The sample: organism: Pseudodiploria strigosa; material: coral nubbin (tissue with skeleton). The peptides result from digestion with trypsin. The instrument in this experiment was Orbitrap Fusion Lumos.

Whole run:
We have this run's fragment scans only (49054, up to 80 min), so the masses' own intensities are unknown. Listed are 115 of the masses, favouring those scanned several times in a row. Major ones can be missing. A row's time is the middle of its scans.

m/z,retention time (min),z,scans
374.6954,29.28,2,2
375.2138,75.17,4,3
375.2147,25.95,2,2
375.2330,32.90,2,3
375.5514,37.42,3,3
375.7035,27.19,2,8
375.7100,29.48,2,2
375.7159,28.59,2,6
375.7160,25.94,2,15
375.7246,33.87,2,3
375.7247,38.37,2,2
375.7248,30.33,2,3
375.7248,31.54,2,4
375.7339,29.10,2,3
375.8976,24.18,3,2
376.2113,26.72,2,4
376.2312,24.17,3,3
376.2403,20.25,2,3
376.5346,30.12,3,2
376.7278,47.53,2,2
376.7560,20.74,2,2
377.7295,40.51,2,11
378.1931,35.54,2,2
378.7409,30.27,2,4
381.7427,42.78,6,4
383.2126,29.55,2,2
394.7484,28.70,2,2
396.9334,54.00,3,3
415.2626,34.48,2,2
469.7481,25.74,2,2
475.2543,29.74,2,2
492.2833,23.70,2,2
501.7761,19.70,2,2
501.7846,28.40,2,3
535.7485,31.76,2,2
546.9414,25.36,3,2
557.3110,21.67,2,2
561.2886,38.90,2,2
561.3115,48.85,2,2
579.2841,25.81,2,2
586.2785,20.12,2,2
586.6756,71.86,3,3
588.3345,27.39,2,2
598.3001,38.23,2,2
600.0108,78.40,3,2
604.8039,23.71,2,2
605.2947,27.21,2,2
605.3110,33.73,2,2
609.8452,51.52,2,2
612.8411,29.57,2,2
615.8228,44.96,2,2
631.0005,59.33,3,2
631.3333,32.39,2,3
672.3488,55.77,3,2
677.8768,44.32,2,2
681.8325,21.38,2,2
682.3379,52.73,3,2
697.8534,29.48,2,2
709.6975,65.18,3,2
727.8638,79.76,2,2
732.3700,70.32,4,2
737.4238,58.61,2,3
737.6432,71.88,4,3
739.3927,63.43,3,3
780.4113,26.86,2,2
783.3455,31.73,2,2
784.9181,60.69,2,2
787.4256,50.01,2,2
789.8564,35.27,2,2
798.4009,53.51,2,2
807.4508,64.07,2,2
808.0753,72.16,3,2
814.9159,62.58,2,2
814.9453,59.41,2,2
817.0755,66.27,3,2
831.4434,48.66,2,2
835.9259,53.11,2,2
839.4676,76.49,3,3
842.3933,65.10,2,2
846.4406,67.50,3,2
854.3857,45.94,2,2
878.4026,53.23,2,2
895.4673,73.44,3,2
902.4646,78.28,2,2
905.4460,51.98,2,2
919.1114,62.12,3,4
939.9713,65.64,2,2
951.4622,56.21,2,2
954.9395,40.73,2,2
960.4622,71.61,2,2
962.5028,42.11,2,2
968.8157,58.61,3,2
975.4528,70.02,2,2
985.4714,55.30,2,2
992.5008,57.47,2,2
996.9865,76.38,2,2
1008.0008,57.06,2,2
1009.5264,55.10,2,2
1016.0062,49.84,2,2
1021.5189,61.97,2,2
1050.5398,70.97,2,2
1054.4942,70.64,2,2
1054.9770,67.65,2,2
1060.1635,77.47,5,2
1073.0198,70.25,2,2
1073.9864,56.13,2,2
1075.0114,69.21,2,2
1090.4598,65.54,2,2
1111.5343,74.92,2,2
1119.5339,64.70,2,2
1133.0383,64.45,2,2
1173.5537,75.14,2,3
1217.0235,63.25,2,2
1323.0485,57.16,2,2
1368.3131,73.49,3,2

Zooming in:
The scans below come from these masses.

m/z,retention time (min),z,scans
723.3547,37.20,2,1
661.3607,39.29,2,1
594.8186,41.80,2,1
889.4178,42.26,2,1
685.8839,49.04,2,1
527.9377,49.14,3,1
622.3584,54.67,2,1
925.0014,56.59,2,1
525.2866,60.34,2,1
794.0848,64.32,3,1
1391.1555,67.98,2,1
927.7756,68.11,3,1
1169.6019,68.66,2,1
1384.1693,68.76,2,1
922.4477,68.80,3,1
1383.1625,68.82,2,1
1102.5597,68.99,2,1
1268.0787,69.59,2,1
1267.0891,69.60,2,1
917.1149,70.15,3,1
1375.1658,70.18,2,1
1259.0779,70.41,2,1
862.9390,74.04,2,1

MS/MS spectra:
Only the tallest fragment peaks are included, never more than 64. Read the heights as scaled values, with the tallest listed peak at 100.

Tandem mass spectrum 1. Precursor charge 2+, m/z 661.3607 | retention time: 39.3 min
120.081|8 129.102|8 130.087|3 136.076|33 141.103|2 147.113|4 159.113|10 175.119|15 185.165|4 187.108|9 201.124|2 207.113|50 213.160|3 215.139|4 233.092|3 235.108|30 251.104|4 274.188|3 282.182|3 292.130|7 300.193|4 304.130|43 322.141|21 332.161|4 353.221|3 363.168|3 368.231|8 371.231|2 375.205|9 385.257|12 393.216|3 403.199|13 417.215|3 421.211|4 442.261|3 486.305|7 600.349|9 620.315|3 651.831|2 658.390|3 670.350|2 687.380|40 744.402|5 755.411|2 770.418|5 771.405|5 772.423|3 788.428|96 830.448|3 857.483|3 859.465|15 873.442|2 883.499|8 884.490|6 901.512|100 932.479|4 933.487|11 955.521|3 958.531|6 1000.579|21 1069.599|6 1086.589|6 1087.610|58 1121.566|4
Possible peptides:
* AYSVLTSNTPLR	confident
Matched peaks:
120.081|8 [?] 129.102|8 [?] 130.087|3 [?] 136.076|33 [imm Y] 141.103|2 [?] 147.113|4 [?] 159.113|10 [internal SV-CO] 175.119|15 [y1] 185.165|4 [internal VL-CO] 187.108|9 [internal SV] 201.124|2 [?] 207.113|50 [a2] 213.160|3 [internal VL] 215.139|4 [internal LT] 233.092|3 [internal YS-H2O] 235.108|30 [b2] 251.104|4 [internal YS] 274.188|3 [?] 282.182|3 [internal SVL-H2O] 292.130|7 [?] 300.193|4 [internal SVL] 304.130|43 [b3-H2O] 322.141|21 [b3] 332.161|4 [?] 353.221|3 [?] 363.168|3 [?] 368.231|8 [y3-NH3] 371.231|2 [?] 375.205|9 [?] 385.257|12 [y3] 393.216|3 [a4] 403.199|13 [b4-H2O] 417.215|3 [?] 421.211|4 [b4] 442.261|3 [?] 486.305|7 [y4] 600.349|9 [y5] 620.315|3 [?] 651.831|2 [?] 658.390|3 [?] 670.350|2 [y6-NH3] 687.380|40 [y6] 744.402|5 [?] 755.411|2 [?] 770.418|5 [y7-H2O] 771.405|5 [y7-NH3] 772.423|3 [?] 788.428|96 [y7] 830.448|3 [?] 857.483|3 [?] 859.465|15 [?] 873.442|2 [?] 883.499|8 [y8-H2O] 884.490|6 [y8-NH3] 901.512|100 [y8] 932.479|4 [?] 933.487|11 [?] 955.521|3 [?] 958.531|6 [?] 1000.579|21 [y9] 1069.599|6 [y10-H2O] 1086.589|6 [?] 1087.610|58 [y10] 1121.566|4 [?]

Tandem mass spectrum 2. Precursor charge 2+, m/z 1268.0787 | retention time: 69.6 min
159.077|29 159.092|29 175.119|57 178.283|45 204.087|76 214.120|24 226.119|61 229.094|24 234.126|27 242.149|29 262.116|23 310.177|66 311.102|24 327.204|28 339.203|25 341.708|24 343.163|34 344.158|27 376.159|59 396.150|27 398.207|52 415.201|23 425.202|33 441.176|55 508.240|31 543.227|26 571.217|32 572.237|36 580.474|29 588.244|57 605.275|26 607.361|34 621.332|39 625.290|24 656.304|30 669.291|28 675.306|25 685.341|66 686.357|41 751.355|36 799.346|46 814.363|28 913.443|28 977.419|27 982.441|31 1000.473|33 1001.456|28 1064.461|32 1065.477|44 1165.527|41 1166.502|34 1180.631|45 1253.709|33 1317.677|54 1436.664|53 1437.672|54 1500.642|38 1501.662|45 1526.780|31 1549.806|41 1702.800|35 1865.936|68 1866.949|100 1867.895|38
Possible peptides:
* SAANNFLDSISTFTSYELM[+15.9949]DYK picked at isotope +2	confident
Matched peaks:
159.077|29 [b2] 159.092|29 [?] 175.119|57 [?] 178.283|45 [?] 204.087|76 [?] 214.120|24 [?] 226.119|61 [?] 229.094|24 [?] 234.126|27 [?] 242.149|29 [?] 262.116|23 [?] 310.177|66 [y2] 311.102|24 [?] 327.204|28 [?] 339.203|25 [?] 341.708|24 [?] 343.163|34 [?] 344.158|27 [b4] 376.159|59 [internal NNF] 396.150|27 [?] 398.207|52 [?] 415.201|23 [?] 425.202|33 [y3] 441.176|55 [b5-NH3] 508.240|31 [y4-CH4SO] 543.227|26 [?] 571.217|32 [?] 572.237|36 [y4] 580.474|29 [?] 588.244|57 [b6-NH3] 605.275|26 [b6] 607.361|34 [?] 621.332|39 [?] 625.290|24 [?] 656.304|30 [?] 669.291|28 [?] 675.306|25 [?] 685.341|66 [?] 686.357|41 [?] 751.355|36 [?] 799.346|46 [?] 814.363|28 [y6] 913.443|28 [?] 977.419|27 [y7] 982.441|31 [?] 1000.473|33 [?] 1001.456|28 [?] 1064.461|32 [y8] 1065.477|44 [?] 1165.527|41 [y9] 1166.502|34 [?] 1180.631|45 [?] 1253.709|33 [?] 1317.677|54 [?] 1436.664|53 [y12-CH4SO] 1437.672|54 [y12-CH4SO 13C] 1500.642|38 [y12] 1501.662|45 [?] 1526.780|31 [?] 1549.806|41 [?] 1702.800|35 [?] 1865.936|68 [?] 1866.949|100 [?] 1867.895|38 [?]

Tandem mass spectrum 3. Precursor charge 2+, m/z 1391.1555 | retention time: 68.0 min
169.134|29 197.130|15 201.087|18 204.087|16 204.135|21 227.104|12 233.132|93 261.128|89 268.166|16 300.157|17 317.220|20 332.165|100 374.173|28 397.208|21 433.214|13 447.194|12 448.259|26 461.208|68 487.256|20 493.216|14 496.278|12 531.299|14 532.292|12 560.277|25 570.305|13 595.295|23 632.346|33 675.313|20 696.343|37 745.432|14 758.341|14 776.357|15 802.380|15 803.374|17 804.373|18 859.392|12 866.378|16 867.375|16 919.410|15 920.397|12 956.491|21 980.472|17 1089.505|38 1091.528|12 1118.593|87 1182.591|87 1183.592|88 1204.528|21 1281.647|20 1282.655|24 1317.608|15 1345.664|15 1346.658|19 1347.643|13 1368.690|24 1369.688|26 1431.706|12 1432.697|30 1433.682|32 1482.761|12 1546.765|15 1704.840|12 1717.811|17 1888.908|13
Possible peptides:
* M[+15.9949]IAEVDTTNSGTISYPEFLTM[+15.9949]MLGK	probable
Matched peaks:
169.134|29 [?] 197.130|15 [b2-CH4SO] 201.087|18 [internal AE] 204.087|16 [?] 204.135|21 [y2] 227.104|12 [internal PE] 233.132|93 [a2] 261.128|89 [b2] 268.166|16 [b3-CH4SO] 300.157|17 [internal AEV] 317.220|20 [y3] 332.165|100 [b3] 374.173|28 [internal PEF] 397.208|21 [b4-CH4SO] 433.214|13 [a4] 447.194|12 [?] 448.259|26 [y4] 461.208|68 [b4] 487.256|20 [internal PEFL] 493.216|14 [internal LTM[+15.9949]M] 496.278|12 [b5-CH4SO] 531.299|14 [y5-CH4SO] 532.292|12 [?] 560.277|25 [b5] 570.305|13 [?] 595.295|23 [y5] 632.346|33 [y6-CH4SO] 675.313|20 [b6] 696.343|37 [y6] 745.432|14 [y7-CH4SO] 758.341|14 [b7-H2O] 776.357|15 [b7] 802.380|15 [?] 803.374|17 [?] 804.373|18 [?] 859.392|12 [b8-H2O] 866.378|16 [?] 867.375|16 [?] 919.410|15 [?] 920.397|12 [?] 956.491|21 [y8] 980.472|17 [?] 1089.505|38 [?] 1091.528|12 [?] 1118.593|87 [y10-CH4SO] 1182.591|87 [y10] 1183.592|88 [y10 13C] 1204.528|21 [?] 1281.647|20 [?] 1282.655|24 [?] 1317.608|15 [?] 1345.664|15 [y11] 1346.658|19 [y11 13C] 1347.643|13 [?] 1368.690|24 [y12-CH4SO] 1369.688|26 [y12-CH4SO 13C] 1431.706|12 [?] 1432.697|30 [y12] 1433.682|32 [?] 1482.761|12 [?] 1546.765|15 [?] 1704.840|12 [?] 1717.811|17 [?] 1888.908|13 [?]

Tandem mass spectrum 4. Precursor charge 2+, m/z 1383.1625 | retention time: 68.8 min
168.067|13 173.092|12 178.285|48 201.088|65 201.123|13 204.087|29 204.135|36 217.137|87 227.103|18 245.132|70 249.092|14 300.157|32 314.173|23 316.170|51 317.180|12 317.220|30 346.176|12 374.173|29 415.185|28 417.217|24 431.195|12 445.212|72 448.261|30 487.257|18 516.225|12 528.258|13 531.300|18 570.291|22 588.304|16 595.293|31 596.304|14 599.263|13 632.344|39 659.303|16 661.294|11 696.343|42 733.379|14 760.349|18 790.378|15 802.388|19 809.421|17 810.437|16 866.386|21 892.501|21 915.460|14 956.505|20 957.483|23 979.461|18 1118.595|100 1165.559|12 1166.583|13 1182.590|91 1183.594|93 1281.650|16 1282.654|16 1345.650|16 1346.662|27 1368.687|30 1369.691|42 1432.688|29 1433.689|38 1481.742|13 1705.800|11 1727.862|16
Compared with scan 3, the neutral mass is about 15.99 Da lighter. Recurring here: scan 3's y3, y4, y5, y6, y8, y10, y11 and y12. Shifted by that mass: that scan's b3 to 316.170, b4 to 445.212.
Possible peptides:
* MIAEVDTTNSGTISYPEFLTM[+15.9949]MLGK	probable
Matched peaks:
168.067|13 [?] 173.092|12 [?] 178.285|48 [?] 201.088|65 [?] 201.123|13 [?] 204.087|29 [?] 204.135|36 [y2] 217.137|87 [a2] 227.103|18 [?] 245.132|70 [b2] 249.092|14 [?] 300.157|32 [internal AEV] 314.173|23 [internal IAE] 316.170|51 [b3] 317.180|12 [?] 317.220|30 [y3] 346.176|12 [?] 374.173|29 [internal PEF] 415.185|28 [internal AEVD] 417.217|24 [a4] 431.195|12 [?] 445.212|72 [b4] 448.261|30 [y4] 487.257|18 [internal PEFL] 516.225|12 [?] 528.258|13 [?] 531.300|18 [y5-CH4SO] 570.291|22 [?] 588.304|16 [internal PEFLT] 595.293|31 [y5] 596.304|14 [?] 599.263|13 [?] 632.344|39 [y6-CH4SO] 659.303|16 [b6] 661.294|11 [?] 696.343|42 [y6] 733.379|14 [?] 760.349|18 [b7] 790.378|15 [?] 802.388|19 [?] 809.421|17 [y7] 810.437|16 [?] 866.386|21 [?] 892.501|21 [y8-CH4SO] 915.460|14 [?] 956.505|20 [y8] 957.483|23 [?] 979.461|18 [?] 1118.595|100 [y10-CH4SO] 1165.559|12 [y10-NH3] 1166.583|13 [?] 1182.590|91 [y10] 1183.594|93 [y10 13C] 1281.650|16 [y11-CH4SO] 1282.654|16 [y11-CH4SO 13C] 1345.650|16 [y11] 1346.662|27 [y11 13C] 1368.687|30 [y12-CH4SO] 1369.691|42 [y12-CH4SO 13C] 1432.688|29 [y12] 1433.689|38 [y12 13C] 1481.742|13 [?] 1705.800|11 [?] 1727.862|16 [?]

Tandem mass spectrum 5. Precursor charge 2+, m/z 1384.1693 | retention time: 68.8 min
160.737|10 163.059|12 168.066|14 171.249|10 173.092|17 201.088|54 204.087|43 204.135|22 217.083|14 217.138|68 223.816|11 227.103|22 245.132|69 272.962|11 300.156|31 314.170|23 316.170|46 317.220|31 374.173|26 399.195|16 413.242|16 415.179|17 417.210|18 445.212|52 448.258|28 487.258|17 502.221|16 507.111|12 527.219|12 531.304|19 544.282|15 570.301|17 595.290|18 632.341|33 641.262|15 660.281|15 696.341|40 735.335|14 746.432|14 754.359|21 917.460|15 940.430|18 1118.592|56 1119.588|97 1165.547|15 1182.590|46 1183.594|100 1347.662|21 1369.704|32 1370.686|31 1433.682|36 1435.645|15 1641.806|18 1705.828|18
Possible peptides:
* MIAEVDTTNSGTISYPEFLTM[+15.9949]MLGK picked at isotope +2	likely
* MIAEVDTTNSGTISYPEFLTMM[+15.9949]LGK picked at isotope +2	unlikely
Matched peaks, assuming the first:
160.737|10 [?] 163.059|12 [?] 168.066|14 [?] 171.249|10 [?] 173.092|17 [?] 201.088|54 [?] 204.087|43 [?] 204.135|22 [y2] 217.083|14 [?] 217.138|68 [a2] 223.816|11 [?] 227.103|22 [?] 245.132|69 [b2] 272.962|11 [?] 300.156|31 [internal AEV] 314.170|23 [internal IAE] 316.170|46 [b3] 317.220|31 [y3] 374.173|26 [internal PEF] 399.195|16 [?] 413.242|16 [internal IAEV] 415.179|17 [internal AEVD] 417.210|18 [?] 445.212|52 [b4] 448.258|28 [y4] 487.258|17 [internal PEFL] 502.221|16 [?] 507.111|12 [?] 527.219|12 [?] 531.304|19 [?] 544.282|15 [b5] 570.301|17 [?] 595.290|18 [y5] 632.341|33 [y6-CH4SO] 641.262|15 [?] 660.281|15 [?] 696.341|40 [y6] 735.335|14 [internal PEFLTM[+15.9949]] 746.432|14 [?] 754.359|21 [?] 917.460|15 [?] 940.430|18 [?] 1118.592|56 [y10-CH4SO] 1119.588|97 [y10-CH4SO 13C] 1165.547|15 [y10-NH3] 1182.590|46 [y10] 1183.594|100 [y10 13C] 1347.662|21 [?] 1369.704|32 [?] 1370.686|31 [?] 1433.682|36 [?] 1435.645|15 [?] 1641.806|18 [?] 1705.828|18 [?]

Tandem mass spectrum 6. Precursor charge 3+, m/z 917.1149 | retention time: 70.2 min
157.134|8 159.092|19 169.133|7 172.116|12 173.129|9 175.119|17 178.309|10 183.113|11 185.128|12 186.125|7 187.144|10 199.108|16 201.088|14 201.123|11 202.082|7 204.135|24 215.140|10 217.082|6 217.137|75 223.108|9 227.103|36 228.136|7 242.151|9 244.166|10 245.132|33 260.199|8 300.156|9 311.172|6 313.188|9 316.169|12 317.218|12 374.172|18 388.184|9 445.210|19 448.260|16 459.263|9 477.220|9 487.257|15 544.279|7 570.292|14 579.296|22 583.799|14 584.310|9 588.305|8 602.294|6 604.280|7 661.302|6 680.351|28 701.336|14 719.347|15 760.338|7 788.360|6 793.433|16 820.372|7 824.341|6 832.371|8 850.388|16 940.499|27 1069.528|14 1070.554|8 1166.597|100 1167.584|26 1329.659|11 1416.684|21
Relative to scan 4, the neutral mass is about 15.99 Da lighter. Recurring here: scan 4's b2, b3, b4, y2, y3 and y4. Moved by the same mass: scan 4's y5 to 579.296, y6 to 680.351, y7 to 793.433, y8 to 940.499, y10 to 1166.597.
Possible peptides:
* MIAEVDTTNSGTISYPEFLTMMLGK	confident
Matched peaks:
157.134|8 [internal IA-CO] 159.092|19 [?] 169.133|7 [?] 172.116|12 [?] 173.129|9 [internal IS-CO] 175.119|17 [?] 178.309|10 [?] 183.113|11 [internal IS-H2O] 185.128|12 [internal IA] 186.125|7 [y2-H2O] 187.144|10 [internal TI-CO] 199.108|16 [internal PE-CO] 201.088|14 [internal AE] 201.123|11 [internal IS] 202.082|7 [internal NS] 204.135|24 [y2] 215.140|10 [internal TI] 217.082|6 [internal DT] 217.137|75 [a2] 223.108|9 [?] 227.103|36 [internal PE] 228.136|7 [?] 242.151|9 [?] 244.166|10 [?] 245.132|33 [b2] 260.199|8 [?] 300.156|9 [internal AEV] 311.172|6 [?] 313.188|9 [?] 316.169|12 [b3] 317.218|12 [y3] 374.172|18 [internal PEF] 388.184|9 [?] 445.210|19 [b4] 448.260|16 [y4] 459.263|9 [?] 477.220|9 [internal LTMM] 487.257|15 [internal PEFL] 544.279|7 [b5] 570.292|14 [?] 579.296|22 [y5] 583.799|14 [y10²⁺] 584.310|9 [?] 588.305|8 [internal PEFLT] 602.294|6 [?] 604.280|7 [?] 661.302|6 [?] 680.351|28 [y6] 701.336|14 [?] 719.347|15 [internal PEFLTM] 760.338|7 [?] 788.360|6 [?] 793.433|16 [y7] 820.372|7 [?] 824.341|6 [?] 832.371|8 [?] 850.388|16 [?] 940.499|27 [y8] 1069.528|14 [y9] 1070.554|8 [?] 1166.597|100 [y10] 1167.584|26 [?] 1329.659|11 [y11] 1416.684|21 [y12]

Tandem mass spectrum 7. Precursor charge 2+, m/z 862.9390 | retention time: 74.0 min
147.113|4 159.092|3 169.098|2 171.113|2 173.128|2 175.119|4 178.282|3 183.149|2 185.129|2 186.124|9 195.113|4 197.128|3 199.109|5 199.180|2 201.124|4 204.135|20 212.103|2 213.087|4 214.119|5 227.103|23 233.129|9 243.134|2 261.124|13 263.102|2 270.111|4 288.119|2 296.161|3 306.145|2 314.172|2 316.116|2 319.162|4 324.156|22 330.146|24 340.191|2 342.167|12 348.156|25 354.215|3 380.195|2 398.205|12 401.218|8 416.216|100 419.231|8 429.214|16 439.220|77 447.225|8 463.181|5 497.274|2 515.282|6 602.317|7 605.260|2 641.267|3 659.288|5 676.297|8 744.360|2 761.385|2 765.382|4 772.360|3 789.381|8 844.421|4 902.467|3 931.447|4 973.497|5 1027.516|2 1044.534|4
Possible peptides:
* NVFDEAILAALEPPEP	confident
Matched peaks:
147.113|4 [?] 159.092|3 [?] 169.098|2 [?] 171.113|2 [?] 173.128|2 [?] 175.119|4 [?] 178.282|3 [?] 183.149|2 [?] 185.129|2 [?] 186.124|9 [a2] 195.113|4 [?] 197.128|3 [?] 199.109|5 [?] 199.180|2 [?] 201.124|4 [?] 204.135|20 [?] 212.103|2 [?] 213.087|4 [?] 214.119|5 [b2] 227.103|23 [y2-H2O] 233.129|9 [?] 243.134|2 [?] 261.124|13 [?] 263.102|2 [?] 270.111|4 [?] 288.119|2 [?] 296.161|3 [internal EAI-H2O] 306.145|2 [?] 314.172|2 [internal EAI] 316.116|2 [internal DEA] 319.162|4 [?] 324.156|22 [y3-H2O] 330.146|24 [?] 340.191|2 [internal LEP] 342.167|12 [y3] 348.156|25 [?] 354.215|3 [?] 380.195|2 [?] 398.205|12 [?] 401.218|8 [?] 416.216|100 [?] 419.231|8 [?] 429.214|16 [?] 439.220|77 [y4] 447.225|8 [?] 463.181|5 [internal FDEA] 497.274|2 [?] 515.282|6 [?] 602.317|7 [?] 605.260|2 [b5] 641.267|3 [?] 659.288|5 [?] 676.297|8 [b6] 744.360|2 [?] 761.385|2 [a7] 765.382|4 [?] 772.360|3 [b7-NH3] 789.381|8 [b7] 844.421|4 [?] 902.467|3 [b8] 931.447|4 [?] 973.497|5 [b9] 1027.516|2 [b10-NH3] 1044.534|4 [b10]

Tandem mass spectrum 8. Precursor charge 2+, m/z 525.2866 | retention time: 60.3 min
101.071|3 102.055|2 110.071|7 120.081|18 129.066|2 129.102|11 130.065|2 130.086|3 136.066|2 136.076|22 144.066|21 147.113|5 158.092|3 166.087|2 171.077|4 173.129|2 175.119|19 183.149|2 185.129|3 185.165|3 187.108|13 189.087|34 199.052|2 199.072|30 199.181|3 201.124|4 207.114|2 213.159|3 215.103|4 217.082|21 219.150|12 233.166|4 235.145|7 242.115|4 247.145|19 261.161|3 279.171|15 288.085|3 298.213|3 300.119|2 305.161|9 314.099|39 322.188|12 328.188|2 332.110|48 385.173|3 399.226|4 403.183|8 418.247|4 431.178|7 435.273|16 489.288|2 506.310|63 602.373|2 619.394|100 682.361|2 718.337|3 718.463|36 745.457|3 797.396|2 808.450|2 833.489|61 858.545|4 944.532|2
Possible peptides:
* TDDVLFIAR	probable
Matched peaks:
101.071|3 [?] 102.055|2 [?] 110.071|7 [?] 120.081|18 [imm F] 129.066|2 [?] 129.102|11 [?] 130.065|2 [?] 130.086|3 [?] 136.066|2 [?] 136.076|22 [?] 144.066|21 [?] 147.113|5 [?] 158.092|3 [y1-NH3] 166.087|2 [?] 171.077|4 [?] 173.129|2 [?] 175.119|19 [y1] 183.149|2 [?] 185.129|3 [internal IA] 185.165|3 [internal VL-CO] 187.108|13 [internal DV-CO] 189.087|34 [a2] 199.052|2 [?] 199.072|30 [b2-H2O] 199.181|3 [?] 201.124|4 [?] 207.114|2 [?] 213.159|3 [internal VL] 215.103|4 [internal DV] 217.082|21 [b2] 219.150|12 [?] 233.166|4 [internal LF-CO] 235.145|7 [?] 242.115|4 [?] 247.145|19 [?] 261.161|3 [internal LF] 279.171|15 [?] 288.085|3 [?] 298.213|3 [?] 300.119|2 [?] 305.161|9 [?] 314.099|39 [b3-H2O] 322.188|12 [?] 328.188|2 [internal DVL] 332.110|48 [b3] 385.173|3 [?] 399.226|4 [?] 403.183|8 [a4] 418.247|4 [?] 431.178|7 [b4] 435.273|16 [?] 489.288|2 [y4-NH3] 506.310|63 [y4] 602.373|2 [y5-NH3] 619.394|100 [y5] 682.361|2 [?] 718.337|3 [?] 718.463|36 [y6] 745.457|3 [?] 797.396|2 [?] 808.450|2 [?] 833.489|61 [y7] 858.545|4 [?] 944.532|2 [?]

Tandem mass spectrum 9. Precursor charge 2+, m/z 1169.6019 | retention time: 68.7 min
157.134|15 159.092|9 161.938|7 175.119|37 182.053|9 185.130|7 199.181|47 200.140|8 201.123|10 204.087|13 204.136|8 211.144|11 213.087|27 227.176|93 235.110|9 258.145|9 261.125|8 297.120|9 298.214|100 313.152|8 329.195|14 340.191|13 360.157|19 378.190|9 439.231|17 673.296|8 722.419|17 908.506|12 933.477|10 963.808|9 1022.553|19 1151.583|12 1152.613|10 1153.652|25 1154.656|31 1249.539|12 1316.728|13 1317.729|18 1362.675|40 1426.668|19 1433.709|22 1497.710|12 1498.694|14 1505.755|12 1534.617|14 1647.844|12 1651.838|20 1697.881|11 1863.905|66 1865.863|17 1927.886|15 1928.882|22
Possible peptides:
* LIAIPDFAAGAM[+15.9949]ENWGLITYR	confident
Matched peaks:
157.134|15 [internal IA-CO] 159.092|9 [imm W] 161.938|7 [?] 175.119|37 [y1] 182.053|9 [?] 185.130|7 [internal IA] 199.181|47 [a2] 200.140|8 [?] 201.123|10 [?] 204.087|13 [?] 204.136|8 [?] 211.144|11 [internal IP] 213.087|27 [internal PD] 227.176|93 [b2] 235.110|9 [?] 258.145|9 [?] 261.125|8 [?] 297.120|9 [?] 298.214|100 [b3] 313.152|8 [?] 329.195|14 [?] 340.191|13 [?] 360.157|19 [internal PDF] 378.190|9 [?] 439.231|17 [y3] 673.296|8 [?] 722.419|17 [y6] 908.506|12 [y7] 933.477|10 [?] 963.808|9 [?] 1022.553|19 [y8] 1151.583|12 [y9] 1152.613|10 [?] 1153.652|25 [?] 1154.656|31 [?] 1249.539|12 [?] 1316.728|13 [?] 1317.729|18 [?] 1362.675|40 [y12-CH4SO] 1426.668|19 [y12] 1433.709|22 [?] 1497.710|12 [y13] 1498.694|14 [?] 1505.755|12 [?] 1534.617|14 [?] 1647.844|12 [?] 1651.838|20 [?] 1697.881|11 [?] 1863.905|66 [y17-CH4SO] 1865.863|17 [?] 1927.886|15 [y17] 1928.882|22 [y17 13C]

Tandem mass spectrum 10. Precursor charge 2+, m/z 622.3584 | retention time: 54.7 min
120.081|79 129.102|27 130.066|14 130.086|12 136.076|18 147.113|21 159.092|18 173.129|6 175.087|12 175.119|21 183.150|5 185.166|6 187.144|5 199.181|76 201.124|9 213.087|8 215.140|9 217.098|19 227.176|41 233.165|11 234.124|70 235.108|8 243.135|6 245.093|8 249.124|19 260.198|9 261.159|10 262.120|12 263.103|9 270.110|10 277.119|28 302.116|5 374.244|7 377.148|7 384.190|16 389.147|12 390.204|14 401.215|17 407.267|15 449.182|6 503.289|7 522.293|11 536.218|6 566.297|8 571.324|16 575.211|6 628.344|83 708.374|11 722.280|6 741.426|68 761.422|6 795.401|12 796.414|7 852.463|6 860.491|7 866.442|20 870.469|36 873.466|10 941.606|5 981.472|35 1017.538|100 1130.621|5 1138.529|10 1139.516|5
Possible peptides:
* LIFELGGLPER	confident
Matched peaks:
120.081|79 [imm F] 129.102|27 [?] 130.066|14 [?] 130.086|12 [?] 136.076|18 [?] 147.113|21 [?] 159.092|18 [?] 173.129|6 [?] 175.087|12 [?] 175.119|21 [y1] 183.150|5 [?] 185.166|6 [?] 187.144|5 [?] 199.181|76 [a2] 201.124|9 [?] 213.087|8 [?] 215.140|9 [internal EL-CO] 217.098|19 [?] 227.176|41 [b2] 233.165|11 [internal IF-CO] 234.124|70 [?] 235.108|8 [?] 243.135|6 [internal EL] 245.093|8 [?] 249.124|19 [internal FE-CO] 260.198|9 [?] 261.159|10 [internal IF] 262.120|12 [?] 263.103|9 [?] 270.110|10 [?] 277.119|28 [internal FE] 302.116|5 [?] 374.244|7 [b3] 377.148|7 [?] 384.190|16 [y3-NH3] 389.147|12 [?] 390.204|14 [internal IFE] 401.215|17 [y3] 407.267|15 [?] 449.182|6 [?] 503.289|7 [b4] 522.293|11 [?] 536.218|6 [?] 566.297|8 [?] 571.324|16 [y5] 575.211|6 [?] 628.344|83 [y6] 708.374|11 [?] 722.280|6 [?] 741.426|68 [y7] 761.422|6 [?] 795.401|12 [?] 796.414|7 [?] 852.463|6 [y8-H2O] 860.491|7 [?] 866.442|20 [?] 870.469|36 [y8] 873.466|10 [?] 941.606|5 [?] 981.472|35 [?] 1017.538|100 [y9] 1130.621|5 [y10] 1138.529|10 [?] 1139.516|5 [?]

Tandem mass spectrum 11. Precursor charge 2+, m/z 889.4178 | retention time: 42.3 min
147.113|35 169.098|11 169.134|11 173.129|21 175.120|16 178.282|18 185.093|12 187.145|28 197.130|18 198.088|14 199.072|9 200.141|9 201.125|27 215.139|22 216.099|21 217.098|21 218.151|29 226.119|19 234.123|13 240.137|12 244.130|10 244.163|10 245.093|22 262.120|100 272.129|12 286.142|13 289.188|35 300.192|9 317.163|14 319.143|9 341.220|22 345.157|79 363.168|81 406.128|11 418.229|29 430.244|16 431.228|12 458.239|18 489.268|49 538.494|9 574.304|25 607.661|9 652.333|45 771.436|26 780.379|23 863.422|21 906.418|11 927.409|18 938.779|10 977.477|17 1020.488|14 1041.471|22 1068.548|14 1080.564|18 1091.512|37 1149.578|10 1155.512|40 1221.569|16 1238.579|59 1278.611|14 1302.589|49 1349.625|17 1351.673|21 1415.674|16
Possible peptides:
* FNTLFNNMQYSEAAK	confident
Matched peaks:
147.113|35 [y1] 169.098|11 [?] 169.134|11 [?] 173.129|21 [?] 175.120|16 [?] 178.282|18 [?] 185.093|12 [?] 187.145|28 [internal TL-CO] 197.130|18 [internal TL-H2O] 198.088|14 [internal NT-H2O] 199.072|9 [?] 200.141|9 [y2-H2O] 201.125|27 [y2-NH3] 215.139|22 [internal TL] 216.099|21 [internal NT] 217.098|21 [?] 218.151|29 [y2] 226.119|19 [?] 234.123|13 [a2] 240.137|12 [?] 244.130|10 [?] 244.163|10 [?] 245.093|22 [b2-NH3] 262.120|100 [b2] 272.129|12 [?] 286.142|13 [?] 289.188|35 [y3] 300.192|9 [?] 317.163|14 [?] 319.143|9 [?] 341.220|22 [?] 345.157|79 [b3-H2O] 363.168|81 [b3] 406.128|11 [?] 418.229|29 [y4] 430.244|16 [?] 431.228|12 [?] 458.239|18 [b4-H2O] 489.268|49 [?] 538.494|9 [?] 574.304|25 [?] 607.661|9 [?] 652.333|45 [?] 771.436|26 [?] 780.379|23 [?] 863.422|21 [?] 906.418|11 [?] 927.409|18 [?] 938.779|10 [?] 977.477|17 [?] 1020.488|14 [?] 1041.471|22 [y9] 1068.548|14 [?] 1080.564|18 [?] 1091.512|37 [?] 1149.578|10 [?] 1155.512|40 [y10] 1221.569|16 [?] 1238.579|59 [?] 1278.611|14 [?] 1302.589|49 [y11] 1349.625|17 [?] 1351.673|21 [?] 1415.674|16 [y12]

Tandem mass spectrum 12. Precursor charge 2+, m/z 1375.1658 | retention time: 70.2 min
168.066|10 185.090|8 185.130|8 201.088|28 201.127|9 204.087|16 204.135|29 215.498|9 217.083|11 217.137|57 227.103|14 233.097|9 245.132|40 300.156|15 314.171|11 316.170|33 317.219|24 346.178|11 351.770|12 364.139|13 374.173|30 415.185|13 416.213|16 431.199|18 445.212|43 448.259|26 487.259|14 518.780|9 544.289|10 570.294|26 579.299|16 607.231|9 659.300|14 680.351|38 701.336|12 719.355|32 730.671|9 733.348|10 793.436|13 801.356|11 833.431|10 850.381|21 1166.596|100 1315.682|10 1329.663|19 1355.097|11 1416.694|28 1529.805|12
Same neutral mass as scan 6, in a different charge state and at about the same time. Recurring here: that scan's y3, y4, y5, y6, y7, y10, y11 and y12.
Possible peptides:
* MIAEVDTTNSGTISYPEFLTMMLGK	confident
Matched peaks:
168.066|10 [?] 185.090|8 [?] 185.130|8 [internal IA] 201.088|28 [internal AE] 201.127|9 [?] 204.087|16 [?] 204.135|29 [y2] 215.498|9 [?] 217.083|11 [internal DT] 217.137|57 [a2] 227.103|14 [internal PE] 233.097|9 [internal TM] 245.132|40 [b2] 300.156|15 [internal AEV] 314.171|11 [internal IAE] 316.170|33 [b3] 317.219|24 [y3] 346.178|11 [internal LTM] 351.770|12 [?] 364.139|13 [internal TMM] 374.173|30 [internal PEF] 415.185|13 [internal AEVD] 416.213|16 [?] 431.199|18 [?] 445.212|43 [b4] 448.259|26 [y4] 487.259|14 [internal PEFL] 518.780|9 [?] 544.289|10 [?] 570.294|26 [?] 579.299|16 [y5] 607.231|9 [?] 659.300|14 [?] 680.351|38 [y6] 701.336|12 [?] 719.355|32 [?] 730.671|9 [?] 733.348|10 [?] 793.436|13 [y7] 801.356|11 [?] 833.431|10 [?] 850.381|21 [?] 1166.596|100 [y10] 1315.682|10 [?] 1329.663|19 [y11] 1355.097|11 [?] 1416.694|28 [y12] 1529.805|12 [?]

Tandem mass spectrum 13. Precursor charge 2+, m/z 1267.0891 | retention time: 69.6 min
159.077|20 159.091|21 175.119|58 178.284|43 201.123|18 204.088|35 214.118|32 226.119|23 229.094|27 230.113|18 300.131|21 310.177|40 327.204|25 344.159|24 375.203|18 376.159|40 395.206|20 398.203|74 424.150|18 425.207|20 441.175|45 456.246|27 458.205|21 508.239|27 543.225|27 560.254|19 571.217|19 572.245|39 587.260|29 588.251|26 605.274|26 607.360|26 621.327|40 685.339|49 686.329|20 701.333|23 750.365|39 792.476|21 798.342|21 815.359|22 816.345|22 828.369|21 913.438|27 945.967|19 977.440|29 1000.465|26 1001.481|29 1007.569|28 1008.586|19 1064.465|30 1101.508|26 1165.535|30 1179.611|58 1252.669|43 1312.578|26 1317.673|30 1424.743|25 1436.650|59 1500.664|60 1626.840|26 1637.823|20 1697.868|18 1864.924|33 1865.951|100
Possible peptides:
* SAANNFLDSISTFTSYELM[+15.9949]DYK	probable
Matched peaks:
159.077|20 [b2] 159.091|21 [?] 175.119|58 [?] 178.284|43 [?] 201.123|18 [?] 204.088|35 [?] 214.118|32 [?] 226.119|23 [?] 229.094|27 [?] 230.113|18 [b3] 300.131|21 [internal ANN] 310.177|40 [y2] 327.204|25 [?] 344.159|24 [b4] 375.203|18 [internal NFL] 376.159|40 [internal LM[+15.9949]D] 395.206|20 [?] 398.203|74 [?] 424.150|18 [?] 425.207|20 [y3] 441.175|45 [b5-NH3] 456.246|27 [?] 458.205|21 [b5] 508.239|27 [?] 543.225|27 [?] 560.254|19 [?] 571.217|19 [?] 572.245|39 [y4] 587.260|29 [b6-H2O] 588.251|26 [b6-NH3] 605.274|26 [b6] 607.360|26 [?] 621.327|40 [y5-CH4SO] 685.339|49 [y5] 686.329|20 [?] 701.333|23 [b7-NH3] 750.365|39 [?] 792.476|21 [?] 798.342|21 [?] 815.359|22 [b8-H2O] 816.345|22 [b8-NH3] 828.369|21 [?] 913.438|27 [y7-CH4SO] 945.967|19 [?] 977.440|29 [y7] 1000.465|26 [y8-CH4SO] 1001.481|29 [?] 1007.569|28 [?] 1008.586|19 [?] 1064.465|30 [y8] 1101.508|26 [?] 1165.535|30 [y9] 1179.611|58 [?] 1252.669|43 [?] 1312.578|26 [y10] 1317.673|30 [?] 1424.743|25 [?] 1436.650|59 [?] 1500.664|60 [y12] 1626.840|26 [?] 1637.823|20 [?] 1697.868|18 [?] 1864.924|33 [?] 1865.951|100 [?]

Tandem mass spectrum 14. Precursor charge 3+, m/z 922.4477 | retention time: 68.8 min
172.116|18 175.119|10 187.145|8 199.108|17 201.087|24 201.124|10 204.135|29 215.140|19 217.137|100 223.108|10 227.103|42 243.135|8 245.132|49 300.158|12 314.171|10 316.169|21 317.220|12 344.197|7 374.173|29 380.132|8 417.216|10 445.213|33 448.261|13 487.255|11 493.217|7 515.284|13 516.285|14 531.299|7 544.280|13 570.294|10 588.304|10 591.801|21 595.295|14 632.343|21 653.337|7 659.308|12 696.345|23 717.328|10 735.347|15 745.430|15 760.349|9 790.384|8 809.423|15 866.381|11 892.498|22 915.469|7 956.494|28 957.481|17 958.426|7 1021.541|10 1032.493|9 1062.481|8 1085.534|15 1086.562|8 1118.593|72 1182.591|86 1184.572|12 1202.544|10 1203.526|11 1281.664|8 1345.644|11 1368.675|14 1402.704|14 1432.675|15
Same neutral mass as scan 4, in a different charge state and at about the same time. Recurring here: that scan's y4, y5, y6, y7, y8, y10, y11 and y12.
Possible peptides:
* MIAEVDTTNSGTISYPEFLTM[+15.9949]MLGK	probable
Matched peaks:
172.116|18 [?] 175.119|10 [?] 187.145|8 [internal TI-CO] 199.108|17 [internal PE-CO] 201.087|24 [internal AE] 201.124|10 [internal IS] 204.135|29 [y2] 215.140|19 [internal TI] 217.137|100 [a2] 223.108|10 [?] 227.103|42 [internal PE] 243.135|8 [?] 245.132|49 [b2] 300.158|12 [internal AEV] 314.171|10 [internal IAE] 316.169|21 [b3] 317.220|12 [y3] 344.197|7 [?] 374.173|29 [internal PEF] 380.132|8 [internal TM[+15.9949]M] 417.216|10 [a4] 445.213|33 [b4] 448.261|13 [y4] 487.255|11 [internal PEFL] 493.217|7 [internal LTM[+15.9949]M] 515.284|13 [?] 516.285|14 [a5] 531.299|7 [y5-CH4SO] 544.280|13 [b5] 570.294|10 [?] 588.304|10 [internal PEFLT] 591.801|21 [y10²⁺] 595.295|14 [y5] 632.343|21 [y6-CH4SO] 653.337|7 [?] 659.308|12 [b6] 696.345|23 [y6] 717.328|10 [?] 735.347|15 [?] 745.430|15 [y7-CH4SO] 760.349|9 [b7] 790.384|8 [?] 809.423|15 [y7] 866.381|11 [?] 892.498|22 [y8-CH4SO] 915.469|7 [?] 956.494|28 [y8] 957.481|17 [?] 958.426|7 [b9-NH3] 1021.541|10 [y9-CH4SO] 1032.493|9 [?] 1062.481|8 [b10] 1085.534|15 [y9] 1086.562|8 [?] 1118.593|72 [y10-CH4SO] 1182.591|86 [y10] 1184.572|12 [?] 1202.544|10 [b12-H2O] 1203.526|11 [b12-NH3] 1281.664|8 [y11-CH4SO] 1345.644|11 [y11] 1368.675|14 [?] 1402.704|14 [?] 1432.675|15 [y12]

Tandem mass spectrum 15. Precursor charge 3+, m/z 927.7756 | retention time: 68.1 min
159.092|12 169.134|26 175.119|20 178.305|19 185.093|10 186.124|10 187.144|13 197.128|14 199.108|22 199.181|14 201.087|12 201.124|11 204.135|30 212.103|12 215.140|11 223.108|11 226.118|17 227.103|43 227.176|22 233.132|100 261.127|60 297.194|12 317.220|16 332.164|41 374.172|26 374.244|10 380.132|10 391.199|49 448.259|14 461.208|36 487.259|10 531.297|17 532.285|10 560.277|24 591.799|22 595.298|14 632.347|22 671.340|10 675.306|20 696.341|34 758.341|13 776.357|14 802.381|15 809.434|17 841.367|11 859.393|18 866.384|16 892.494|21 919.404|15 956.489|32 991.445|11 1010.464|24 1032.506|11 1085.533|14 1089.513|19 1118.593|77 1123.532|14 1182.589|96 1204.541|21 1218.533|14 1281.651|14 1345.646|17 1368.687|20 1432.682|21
Same neutral mass as scan 3, at another charge and at about the same time. The peaks in common include scan 3's y3, y4, y5, y6, y8, y10, y11 and y12.
Possible peptides:
* M[+15.9949]IAEVDTTNSGTISYPEFLTM[+15.9949]MLGK	confident
Matched peaks:
159.092|12 [?] 169.134|26 [?] 175.119|20 [?] 178.305|19 [?] 185.093|10 [?] 186.124|10 [y2-H2O] 187.144|13 [internal TI-CO] 197.128|14 [b2-CH4SO] 199.108|22 [internal PE-CO] 199.181|14 [?] 201.087|12 [internal AE] 201.124|11 [internal IS] 204.135|30 [y2] 212.103|12 [?] 215.140|11 [internal TI] 223.108|11 [?] 226.118|17 [?] 227.103|43 [internal PE] 227.176|22 [?] 233.132|100 [a2] 261.127|60 [b2] 297.194|12 [?] 317.220|16 [y3] 332.164|41 [b3] 374.172|26 [internal PEF] 374.244|10 [?] 380.132|10 [internal TM[+15.9949]M] 391.199|49 [?] 448.259|14 [y4] 461.208|36 [b4] 487.259|10 [internal PEFL] 531.297|17 [y5-CH4SO] 532.285|10 [a5] 560.277|24 [b5] 591.799|22 [y10²⁺] 595.298|14 [y5] 632.347|22 [y6-CH4SO] 671.340|10 [?] 675.306|20 [b6] 696.341|34 [y6] 758.341|13 [b7-H2O] 776.357|14 [b7] 802.381|15 [?] 809.434|17 [y7] 841.367|11 [?] 859.393|18 [b8-H2O] 866.384|16 [?] 892.494|21 [y8-CH4SO] 919.404|15 [?] 956.489|32 [y8] 991.445|11 [b9] 1010.464|24 [?] 1032.506|11 [?] 1085.533|14 [y9] 1089.513|19 [?] 1118.593|77 [y10-CH4SO] 1123.532|14 [?] 1182.589|96 [y10] 1204.541|21 [?] 1218.533|14 [b12-H2O] 1281.651|14 [y11-CH4SO] 1345.646|17 [y11] 1368.687|20 [y12-CH4SO] 1432.682|21 [y12]

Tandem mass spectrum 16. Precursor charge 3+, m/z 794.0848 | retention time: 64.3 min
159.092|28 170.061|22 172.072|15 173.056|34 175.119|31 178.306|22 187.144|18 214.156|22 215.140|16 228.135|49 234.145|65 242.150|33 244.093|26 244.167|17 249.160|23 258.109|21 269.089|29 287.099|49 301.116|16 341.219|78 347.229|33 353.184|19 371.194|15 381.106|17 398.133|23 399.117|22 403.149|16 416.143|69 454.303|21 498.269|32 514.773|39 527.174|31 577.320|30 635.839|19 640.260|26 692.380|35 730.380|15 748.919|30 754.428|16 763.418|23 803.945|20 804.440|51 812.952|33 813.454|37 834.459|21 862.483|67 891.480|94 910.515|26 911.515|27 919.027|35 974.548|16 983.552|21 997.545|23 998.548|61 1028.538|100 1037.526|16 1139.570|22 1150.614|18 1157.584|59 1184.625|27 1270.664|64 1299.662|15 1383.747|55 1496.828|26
Possible peptides:
* HYLDQLNLILAVVGSPSNADLQ	possible
Matched peaks:
159.092|28 [?] 170.061|22 [?] 172.072|15 [?] 173.056|34 [?] 175.119|31 [?] 178.306|22 [?] 187.144|18 [?] 214.156|22 [?] 215.140|16 [?] 228.135|49 [?] 234.145|65 [?] 242.150|33 [y2-H2O] 244.093|26 [?] 244.167|17 [?] 249.160|23 [?] 258.109|21 [?] 269.089|29 [?] 287.099|49 [?] 301.116|16 [?] 341.219|78 [?] 347.229|33 [?] 353.184|19 [?] 371.194|15 [?] 381.106|17 [?] 398.133|23 [?] 399.117|22 [?] 403.149|16 [?] 416.143|69 [?] 454.303|21 [?] 498.269|32 [?] 514.773|39 [?] 527.174|31 [?] 577.320|30 [?] 635.839|19 [?] 640.260|26 [?] 692.380|35 [?] 730.380|15 [?] 748.919|30 [?] 754.428|16 [?] 763.418|23 [?] 803.945|20 [?] 804.440|51 [?] 812.952|33 [?] 813.454|37 [?] 834.459|21 [?] 862.483|67 [?] 891.480|94 [?] 910.515|26 [?] 911.515|27 [?] 919.027|35 [?] 974.548|16 [?] 983.552|21 [?] 997.545|23 [?] 998.548|61 [?] 1028.538|100 [?] 1037.526|16 [?] 1139.570|22 [y12-H2O] 1150.614|18 [?] 1157.584|59 [y12] 1184.625|27 [?] 1270.664|64 [y13] 1299.662|15 [?] 1383.747|55 [y14] 1496.828|26 [y15]

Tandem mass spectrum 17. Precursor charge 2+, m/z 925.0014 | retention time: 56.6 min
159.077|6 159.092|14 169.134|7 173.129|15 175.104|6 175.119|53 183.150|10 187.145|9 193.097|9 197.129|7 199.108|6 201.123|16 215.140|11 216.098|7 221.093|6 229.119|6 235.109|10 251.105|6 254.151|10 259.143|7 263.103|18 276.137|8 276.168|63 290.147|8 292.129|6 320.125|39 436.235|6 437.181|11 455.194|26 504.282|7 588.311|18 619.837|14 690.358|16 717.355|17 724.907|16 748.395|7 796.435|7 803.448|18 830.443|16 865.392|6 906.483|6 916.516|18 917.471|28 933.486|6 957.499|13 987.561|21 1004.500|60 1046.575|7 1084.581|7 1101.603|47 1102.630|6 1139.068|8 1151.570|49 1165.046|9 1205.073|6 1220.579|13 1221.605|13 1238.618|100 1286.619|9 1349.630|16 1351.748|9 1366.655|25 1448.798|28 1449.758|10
Possible peptides:
* ITGEPLHNAIIWLDTR	confident
Matched peaks:
159.077|6 [?] 159.092|14 [imm W] 169.134|7 [?] 173.129|15 [?] 175.104|6 [?] 175.119|53 [y1] 183.150|10 [?] 187.145|9 [a2] 193.097|9 [?] 197.129|7 [b2-H2O] 199.108|6 [?] 201.123|16 [?] 215.140|11 [b2] 216.098|7 [?] 221.093|6 [?] 229.119|6 [?] 235.109|10 [?] 251.105|6 [?] 254.151|10 [b3-H2O] 259.143|7 [y2-NH3] 263.103|18 [?] 276.137|8 [?] 276.168|63 [y2] 290.147|8 [?] 292.129|6 [?] 320.125|39 [?] 436.235|6 [internal LHNA] 437.181|11 [?] 455.194|26 [?] 504.282|7 [y4] 588.311|18 [?] 619.837|14 [y10²⁺] 690.358|16 [y5] 717.355|17 [?] 724.907|16 [y12²⁺] 748.395|7 [b7] 796.435|7 [?] 803.448|18 [y6] 830.443|16 [?] 865.392|6 [?] 906.483|6 [?] 916.516|18 [y7] 917.471|28 [?] 933.486|6 [b9] 957.499|13 [?] 987.561|21 [y8] 1004.500|60 [?] 1046.575|7 [b10] 1084.581|7 [y9-NH3] 1101.603|47 [y9] 1102.630|6 [?] 1139.068|8 [?] 1151.570|49 [?] 1165.046|9 [?] 1205.073|6 [?] 1220.579|13 [?] 1221.605|13 [?] 1238.618|100 [?] 1286.619|9 [?] 1349.630|16 [?] 1351.748|9 [y11] 1366.655|25 [?] 1448.798|28 [y12] 1449.758|10 [?]

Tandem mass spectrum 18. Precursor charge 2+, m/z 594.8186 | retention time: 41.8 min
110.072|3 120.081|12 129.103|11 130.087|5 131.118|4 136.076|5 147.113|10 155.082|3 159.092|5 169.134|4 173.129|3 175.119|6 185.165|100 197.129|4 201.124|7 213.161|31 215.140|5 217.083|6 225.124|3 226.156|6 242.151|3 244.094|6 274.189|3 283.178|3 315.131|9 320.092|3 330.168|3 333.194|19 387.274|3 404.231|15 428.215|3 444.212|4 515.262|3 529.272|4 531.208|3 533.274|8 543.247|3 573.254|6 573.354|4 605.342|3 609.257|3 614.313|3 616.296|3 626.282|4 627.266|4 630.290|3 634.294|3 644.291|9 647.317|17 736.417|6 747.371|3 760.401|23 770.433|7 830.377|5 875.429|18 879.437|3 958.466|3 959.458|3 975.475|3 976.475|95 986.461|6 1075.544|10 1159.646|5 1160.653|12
Possible peptides: unassigned

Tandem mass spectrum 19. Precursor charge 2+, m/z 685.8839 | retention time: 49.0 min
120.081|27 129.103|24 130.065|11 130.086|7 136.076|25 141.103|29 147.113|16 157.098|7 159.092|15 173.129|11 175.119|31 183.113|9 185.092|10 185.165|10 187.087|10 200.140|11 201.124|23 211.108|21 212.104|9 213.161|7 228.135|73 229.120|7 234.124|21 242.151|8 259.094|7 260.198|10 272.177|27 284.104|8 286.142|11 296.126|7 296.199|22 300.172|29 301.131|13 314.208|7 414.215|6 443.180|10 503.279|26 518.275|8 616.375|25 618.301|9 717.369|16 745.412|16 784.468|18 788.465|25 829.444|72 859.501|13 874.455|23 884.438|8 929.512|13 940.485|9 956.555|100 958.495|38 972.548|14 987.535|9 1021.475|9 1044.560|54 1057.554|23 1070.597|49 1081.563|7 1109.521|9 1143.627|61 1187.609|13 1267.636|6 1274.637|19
Possible peptides:
* VQVGLEELQDLK	confident
Matched peaks:
120.081|27 [?] 129.103|24 [y1-H2O] 130.065|11 [?] 130.086|7 [y1-NH3] 136.076|25 [?] 141.103|29 [?] 147.113|16 [y1] 157.098|7 [?] 159.092|15 [?] 173.129|11 [?] 175.119|31 [?] 183.113|9 [?] 185.092|10 [?] 185.165|10 [?] 187.087|10 [?] 200.140|11 [a2] 201.124|23 [?] 211.108|21 [b2-NH3] 212.104|9 [?] 213.161|7 [?] 228.135|73 [b2] 229.120|7 [?] 234.124|21 [?] 242.151|8 [?] 259.094|7 [?] 260.198|10 [y2] 272.177|27 [?] 284.104|8 [?] 286.142|11 [?] 296.126|7 [?] 296.199|22 [?] 300.172|29 [?] 301.131|13 [?] 314.208|7 [?] 414.215|6 [?] 443.180|10 [?] 503.279|26 [y4] 518.275|8 [?] 616.375|25 [y5] 618.301|9 [?] 717.369|16 [?] 745.412|16 [y6] 784.468|18 [?] 788.465|25 [?] 829.444|72 [?] 859.501|13 [?] 874.455|23 [y7] 884.438|8 [?] 929.512|13 [?] 940.485|9 [?] 956.555|100 [?] 958.495|38 [?] 972.548|14 [?] 987.535|9 [y8] 1021.475|9 [?] 1044.560|54 [y9] 1057.554|23 [?] 1070.597|49 [?] 1081.563|7 [?] 1109.521|9 [?] 1143.627|61 [y10] 1187.609|13 [?] 1267.636|6 [?] 1274.637|19 [?]

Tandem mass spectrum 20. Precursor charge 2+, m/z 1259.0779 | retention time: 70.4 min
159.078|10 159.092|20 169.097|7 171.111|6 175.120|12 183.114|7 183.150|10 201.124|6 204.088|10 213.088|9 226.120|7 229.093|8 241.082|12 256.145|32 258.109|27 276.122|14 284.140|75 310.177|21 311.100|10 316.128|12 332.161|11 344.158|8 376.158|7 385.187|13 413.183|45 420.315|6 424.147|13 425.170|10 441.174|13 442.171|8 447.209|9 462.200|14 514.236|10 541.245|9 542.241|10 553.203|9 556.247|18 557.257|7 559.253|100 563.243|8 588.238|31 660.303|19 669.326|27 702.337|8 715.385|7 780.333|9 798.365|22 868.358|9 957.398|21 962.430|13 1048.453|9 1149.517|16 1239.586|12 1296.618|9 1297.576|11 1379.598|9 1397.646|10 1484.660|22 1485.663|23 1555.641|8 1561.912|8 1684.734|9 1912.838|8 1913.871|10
Relative to scan 13, the neutral mass is about 16.02 Da lighter. Recurring here: scan 13's b2, b4 and y2. Moved by the same mass: that scan's y5 to 669.326, y8 to 1048.453, y9 to 1149.517, y12 to 1484.660.
Possible peptides:
* SAANNFLDSISTFTSYELMDYK	probable
Matched peaks:
159.078|10 [b2] 159.092|20 [?] 169.097|7 [?] 171.111|6 [?] 175.120|12 [?] 183.114|7 [?] 183.150|10 [?] 201.124|6 [?] 204.088|10 [?] 213.088|9 [?] 226.120|7 [?] 229.093|8 [?] 241.082|12 [?] 256.145|32 [?] 258.109|27 [?] 276.122|14 [?] 284.140|75 [?] 310.177|21 [y2] 311.100|10 [?] 316.128|12 [?] 332.161|11 [?] 344.158|8 [b4] 376.158|7 [?] 385.187|13 [?] 413.183|45 [?] 420.315|6 [?] 424.147|13 [?] 425.170|10 [?] 441.174|13 [b5-NH3] 442.171|8 [?] 447.209|9 [?] 462.200|14 [?] 514.236|10 [?] 541.245|9 [?] 542.241|10 [?] 553.203|9 [?] 556.247|18 [y4] 557.257|7 [?] 559.253|100 [?] 563.243|8 [?] 588.238|31 [b6-NH3] 660.303|19 [?] 669.326|27 [y5] 702.337|8 [?] 715.385|7 [?] 780.333|9 [?] 798.365|22 [y6] 868.358|9 [?] 957.398|21 [?] 962.430|13 [?] 1048.453|9 [y8] 1149.517|16 [y9] 1239.586|12 [?] 1296.618|9 [?] 1297.576|11 [?] 1379.598|9 [y11-H2O] 1397.646|10 [y11] 1484.660|22 [y12] 1485.663|23 [y12 13C] 1555.641|8 [?] 1561.912|8 [?] 1684.734|9 [?] 1912.838|8 [?] 1913.871|10 [?]

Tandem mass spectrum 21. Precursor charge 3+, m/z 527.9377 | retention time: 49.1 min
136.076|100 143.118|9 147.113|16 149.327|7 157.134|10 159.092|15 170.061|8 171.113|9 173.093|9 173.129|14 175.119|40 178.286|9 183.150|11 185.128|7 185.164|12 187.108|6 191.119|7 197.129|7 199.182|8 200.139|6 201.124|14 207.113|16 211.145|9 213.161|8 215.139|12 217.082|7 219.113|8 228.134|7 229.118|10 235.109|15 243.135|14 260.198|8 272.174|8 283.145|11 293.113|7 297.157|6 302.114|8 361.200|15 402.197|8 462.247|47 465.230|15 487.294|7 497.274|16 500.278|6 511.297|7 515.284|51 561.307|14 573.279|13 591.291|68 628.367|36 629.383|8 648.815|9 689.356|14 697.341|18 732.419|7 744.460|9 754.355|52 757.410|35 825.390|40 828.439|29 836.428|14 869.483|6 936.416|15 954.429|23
Possible peptides: no reliable match

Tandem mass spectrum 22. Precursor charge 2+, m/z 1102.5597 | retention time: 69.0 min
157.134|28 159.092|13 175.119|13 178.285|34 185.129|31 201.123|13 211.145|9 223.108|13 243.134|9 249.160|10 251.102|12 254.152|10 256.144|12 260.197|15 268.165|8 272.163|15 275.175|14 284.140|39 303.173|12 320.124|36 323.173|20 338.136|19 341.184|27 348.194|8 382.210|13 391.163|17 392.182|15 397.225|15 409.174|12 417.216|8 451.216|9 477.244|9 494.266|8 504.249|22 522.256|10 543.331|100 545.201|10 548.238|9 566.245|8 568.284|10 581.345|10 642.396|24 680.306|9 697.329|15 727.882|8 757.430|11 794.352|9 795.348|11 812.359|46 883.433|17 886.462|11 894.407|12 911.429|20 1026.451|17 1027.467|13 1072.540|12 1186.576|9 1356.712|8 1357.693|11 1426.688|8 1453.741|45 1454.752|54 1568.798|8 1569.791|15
Possible peptides:
* AISSYIDPGLNWEDVPWLK picked at isotope +1	confident
Matched peaks:
157.134|28 [a2] 159.092|13 [imm W] 175.119|13 [?] 178.285|34 [?] 185.129|31 [b2] 201.123|13 [?] 211.145|9 [?] 223.108|13 [?] 243.134|9 [?] 249.160|10 [?] 251.102|12 [?] 254.152|10 [b3-H2O] 256.144|12 [?] 260.197|15 [y2] 268.165|8 [internal PGL] 272.163|15 [b3] 275.175|14 [?] 284.140|39 [?] 303.173|12 [?] 320.124|36 [internal SSY-H2O] 323.173|20 [?] 338.136|19 [internal SSY] 341.184|27 [b4-H2O] 348.194|8 [?] 382.210|13 [internal PGLN] 391.163|17 [?] 392.182|15 [internal YID] 397.225|15 [internal PWL] 409.174|12 [?] 417.216|8 [?] 451.216|9 [?] 477.244|9 [?] 494.266|8 [?] 504.249|22 [b5-H2O] 522.256|10 [b5] 543.331|100 [y4] 545.201|10 [internal NWED] 548.238|9 [?] 566.245|8 [?] 568.284|10 [internal PGLNW] 581.345|10 [?] 642.396|24 [y5] 680.306|9 [?] 697.329|15 [internal PGLNWE] 727.882|8 [?] 757.430|11 [y6] 794.352|9 [?] 795.348|11 [?] 812.359|46 [?] 883.433|17 [?] 886.462|11 [y7] 894.407|12 [?] 911.429|20 [?] 1026.451|17 [?] 1027.467|13 [?] 1072.540|12 [y8] 1186.576|9 [y9] 1356.712|8 [y11] 1357.693|11 [?] 1426.688|8 [?] 1453.741|45 [y12] 1454.752|54 [y12 13C] 1568.798|8 [y13] 1569.791|15 [y13 13C]

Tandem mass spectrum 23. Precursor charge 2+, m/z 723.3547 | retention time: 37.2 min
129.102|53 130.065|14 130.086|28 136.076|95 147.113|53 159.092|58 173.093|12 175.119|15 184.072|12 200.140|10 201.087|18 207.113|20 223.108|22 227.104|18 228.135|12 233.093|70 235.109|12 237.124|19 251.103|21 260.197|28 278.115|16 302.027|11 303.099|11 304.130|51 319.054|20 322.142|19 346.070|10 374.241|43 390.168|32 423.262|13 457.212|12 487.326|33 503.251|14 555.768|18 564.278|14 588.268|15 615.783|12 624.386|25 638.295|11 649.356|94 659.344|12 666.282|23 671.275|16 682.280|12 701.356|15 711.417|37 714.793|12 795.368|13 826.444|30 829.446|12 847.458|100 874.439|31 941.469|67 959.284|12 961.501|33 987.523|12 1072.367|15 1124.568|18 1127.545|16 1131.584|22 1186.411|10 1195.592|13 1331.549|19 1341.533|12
Possible peptides:
* YSAYNPTPEYIK	confident
Matched peaks:
129.102|53 [y1-H2O] 130.065|14 [?] 130.086|28 [y1-NH3] 136.076|95 [imm Y] 147.113|53 [y1] 159.092|58 [?] 173.093|12 [?] 175.119|15 [?] 184.072|12 [?] 200.140|10 [?] 201.087|18 [?] 207.113|20 [internal AY-CO] 223.108|22 [a2] 227.104|18 [internal PE] 228.135|12 [?] 233.093|70 [b2-H2O] 235.109|12 [internal AY] 237.124|19 [?] 251.103|21 [b2] 260.197|28 [y2] 278.115|16 [internal YN] 302.027|11 [?] 303.099|11 [?] 304.130|51 [b3-H2O] 319.054|20 [?] 322.142|19 [b3] 346.070|10 [?] 374.241|43 [?] 390.168|32 [internal PEY] 423.262|13 [y3] 457.212|12 [?] 487.326|33 [?] 503.251|14 [internal PEYI] 555.768|18 [?] 564.278|14 [?] 588.268|15 [internal PTPEY] 615.783|12 [?] 624.386|25 [?] 638.295|11 [?] 649.356|94 [y5] 659.344|12 [?] 666.282|23 [?] 671.275|16 [?] 682.280|12 [?] 701.356|15 [internal PTPEYI] 711.417|37 [?] 714.793|12 [?] 795.368|13 [?] 826.444|30 [?] 829.446|12 [y7-H2O] 847.458|100 [y7] 874.439|31 [?] 941.469|67 [?] 959.284|12 [?] 961.501|33 [y8] 987.523|12 [?] 1072.367|15 [?] 1124.568|18 [y9] 1127.545|16 [?] 1131.584|22 [?] 1186.411|10 [?] 1195.592|13 [y10] 1331.549|19 [?] 1341.533|12 [?]

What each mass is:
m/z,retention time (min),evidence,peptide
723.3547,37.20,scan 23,YSAYNPTPEYIK
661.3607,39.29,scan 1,AYSVLTSNTPLR
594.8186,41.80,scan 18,unknown
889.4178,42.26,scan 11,FNTLFNNMQYSEAAK
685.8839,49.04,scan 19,VQVGLEELQDLK
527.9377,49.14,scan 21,unknown
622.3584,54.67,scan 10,LIFELGGLPER
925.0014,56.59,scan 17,ITGEPLHNAIIWLDTR
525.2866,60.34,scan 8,TDDVLFIAR
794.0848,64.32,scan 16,HYLDQLNLILAVVGSPSNADLQ (only a guess)
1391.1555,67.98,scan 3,M[+15.9949]IAEVDTTNSGTISYPEFLTM[+15.9949]MLGK
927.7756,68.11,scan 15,M[+15.9949]IAEVDTTNSGTISYPEFLTM[+15.9949]MLGK
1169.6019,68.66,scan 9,LIAIPDFAAGAM[+15.9949]ENWGLITYR
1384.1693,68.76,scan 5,MIAEVDTTNSGTISYPEFLTM[+15.9949]MLGK picked at isotope +2 (site uncertain)
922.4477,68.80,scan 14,MIAEVDTTNSGTISYPEFLTM[+15.9949]MLGK
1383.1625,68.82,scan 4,MIAEVDTTNSGTISYPEFLTM[+15.9949]MLGK
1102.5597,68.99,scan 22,AISSYIDPGLNWEDVPWLK picked at isotope +1
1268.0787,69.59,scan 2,SAANNFLDSISTFTSYELM[+15.9949]DYK picked at isotope +2
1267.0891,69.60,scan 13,SAANNFLDSISTFTSYELM[+15.9949]DYK
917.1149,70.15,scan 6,MIAEVDTTNSGTISYPEFLTMMLGK
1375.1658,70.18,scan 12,MIAEVDTTNSGTISYPEFLTMMLGK
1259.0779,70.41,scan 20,SAANNFLDSISTFTSYELMDYK
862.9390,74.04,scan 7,NVFDEAILAALEPPEP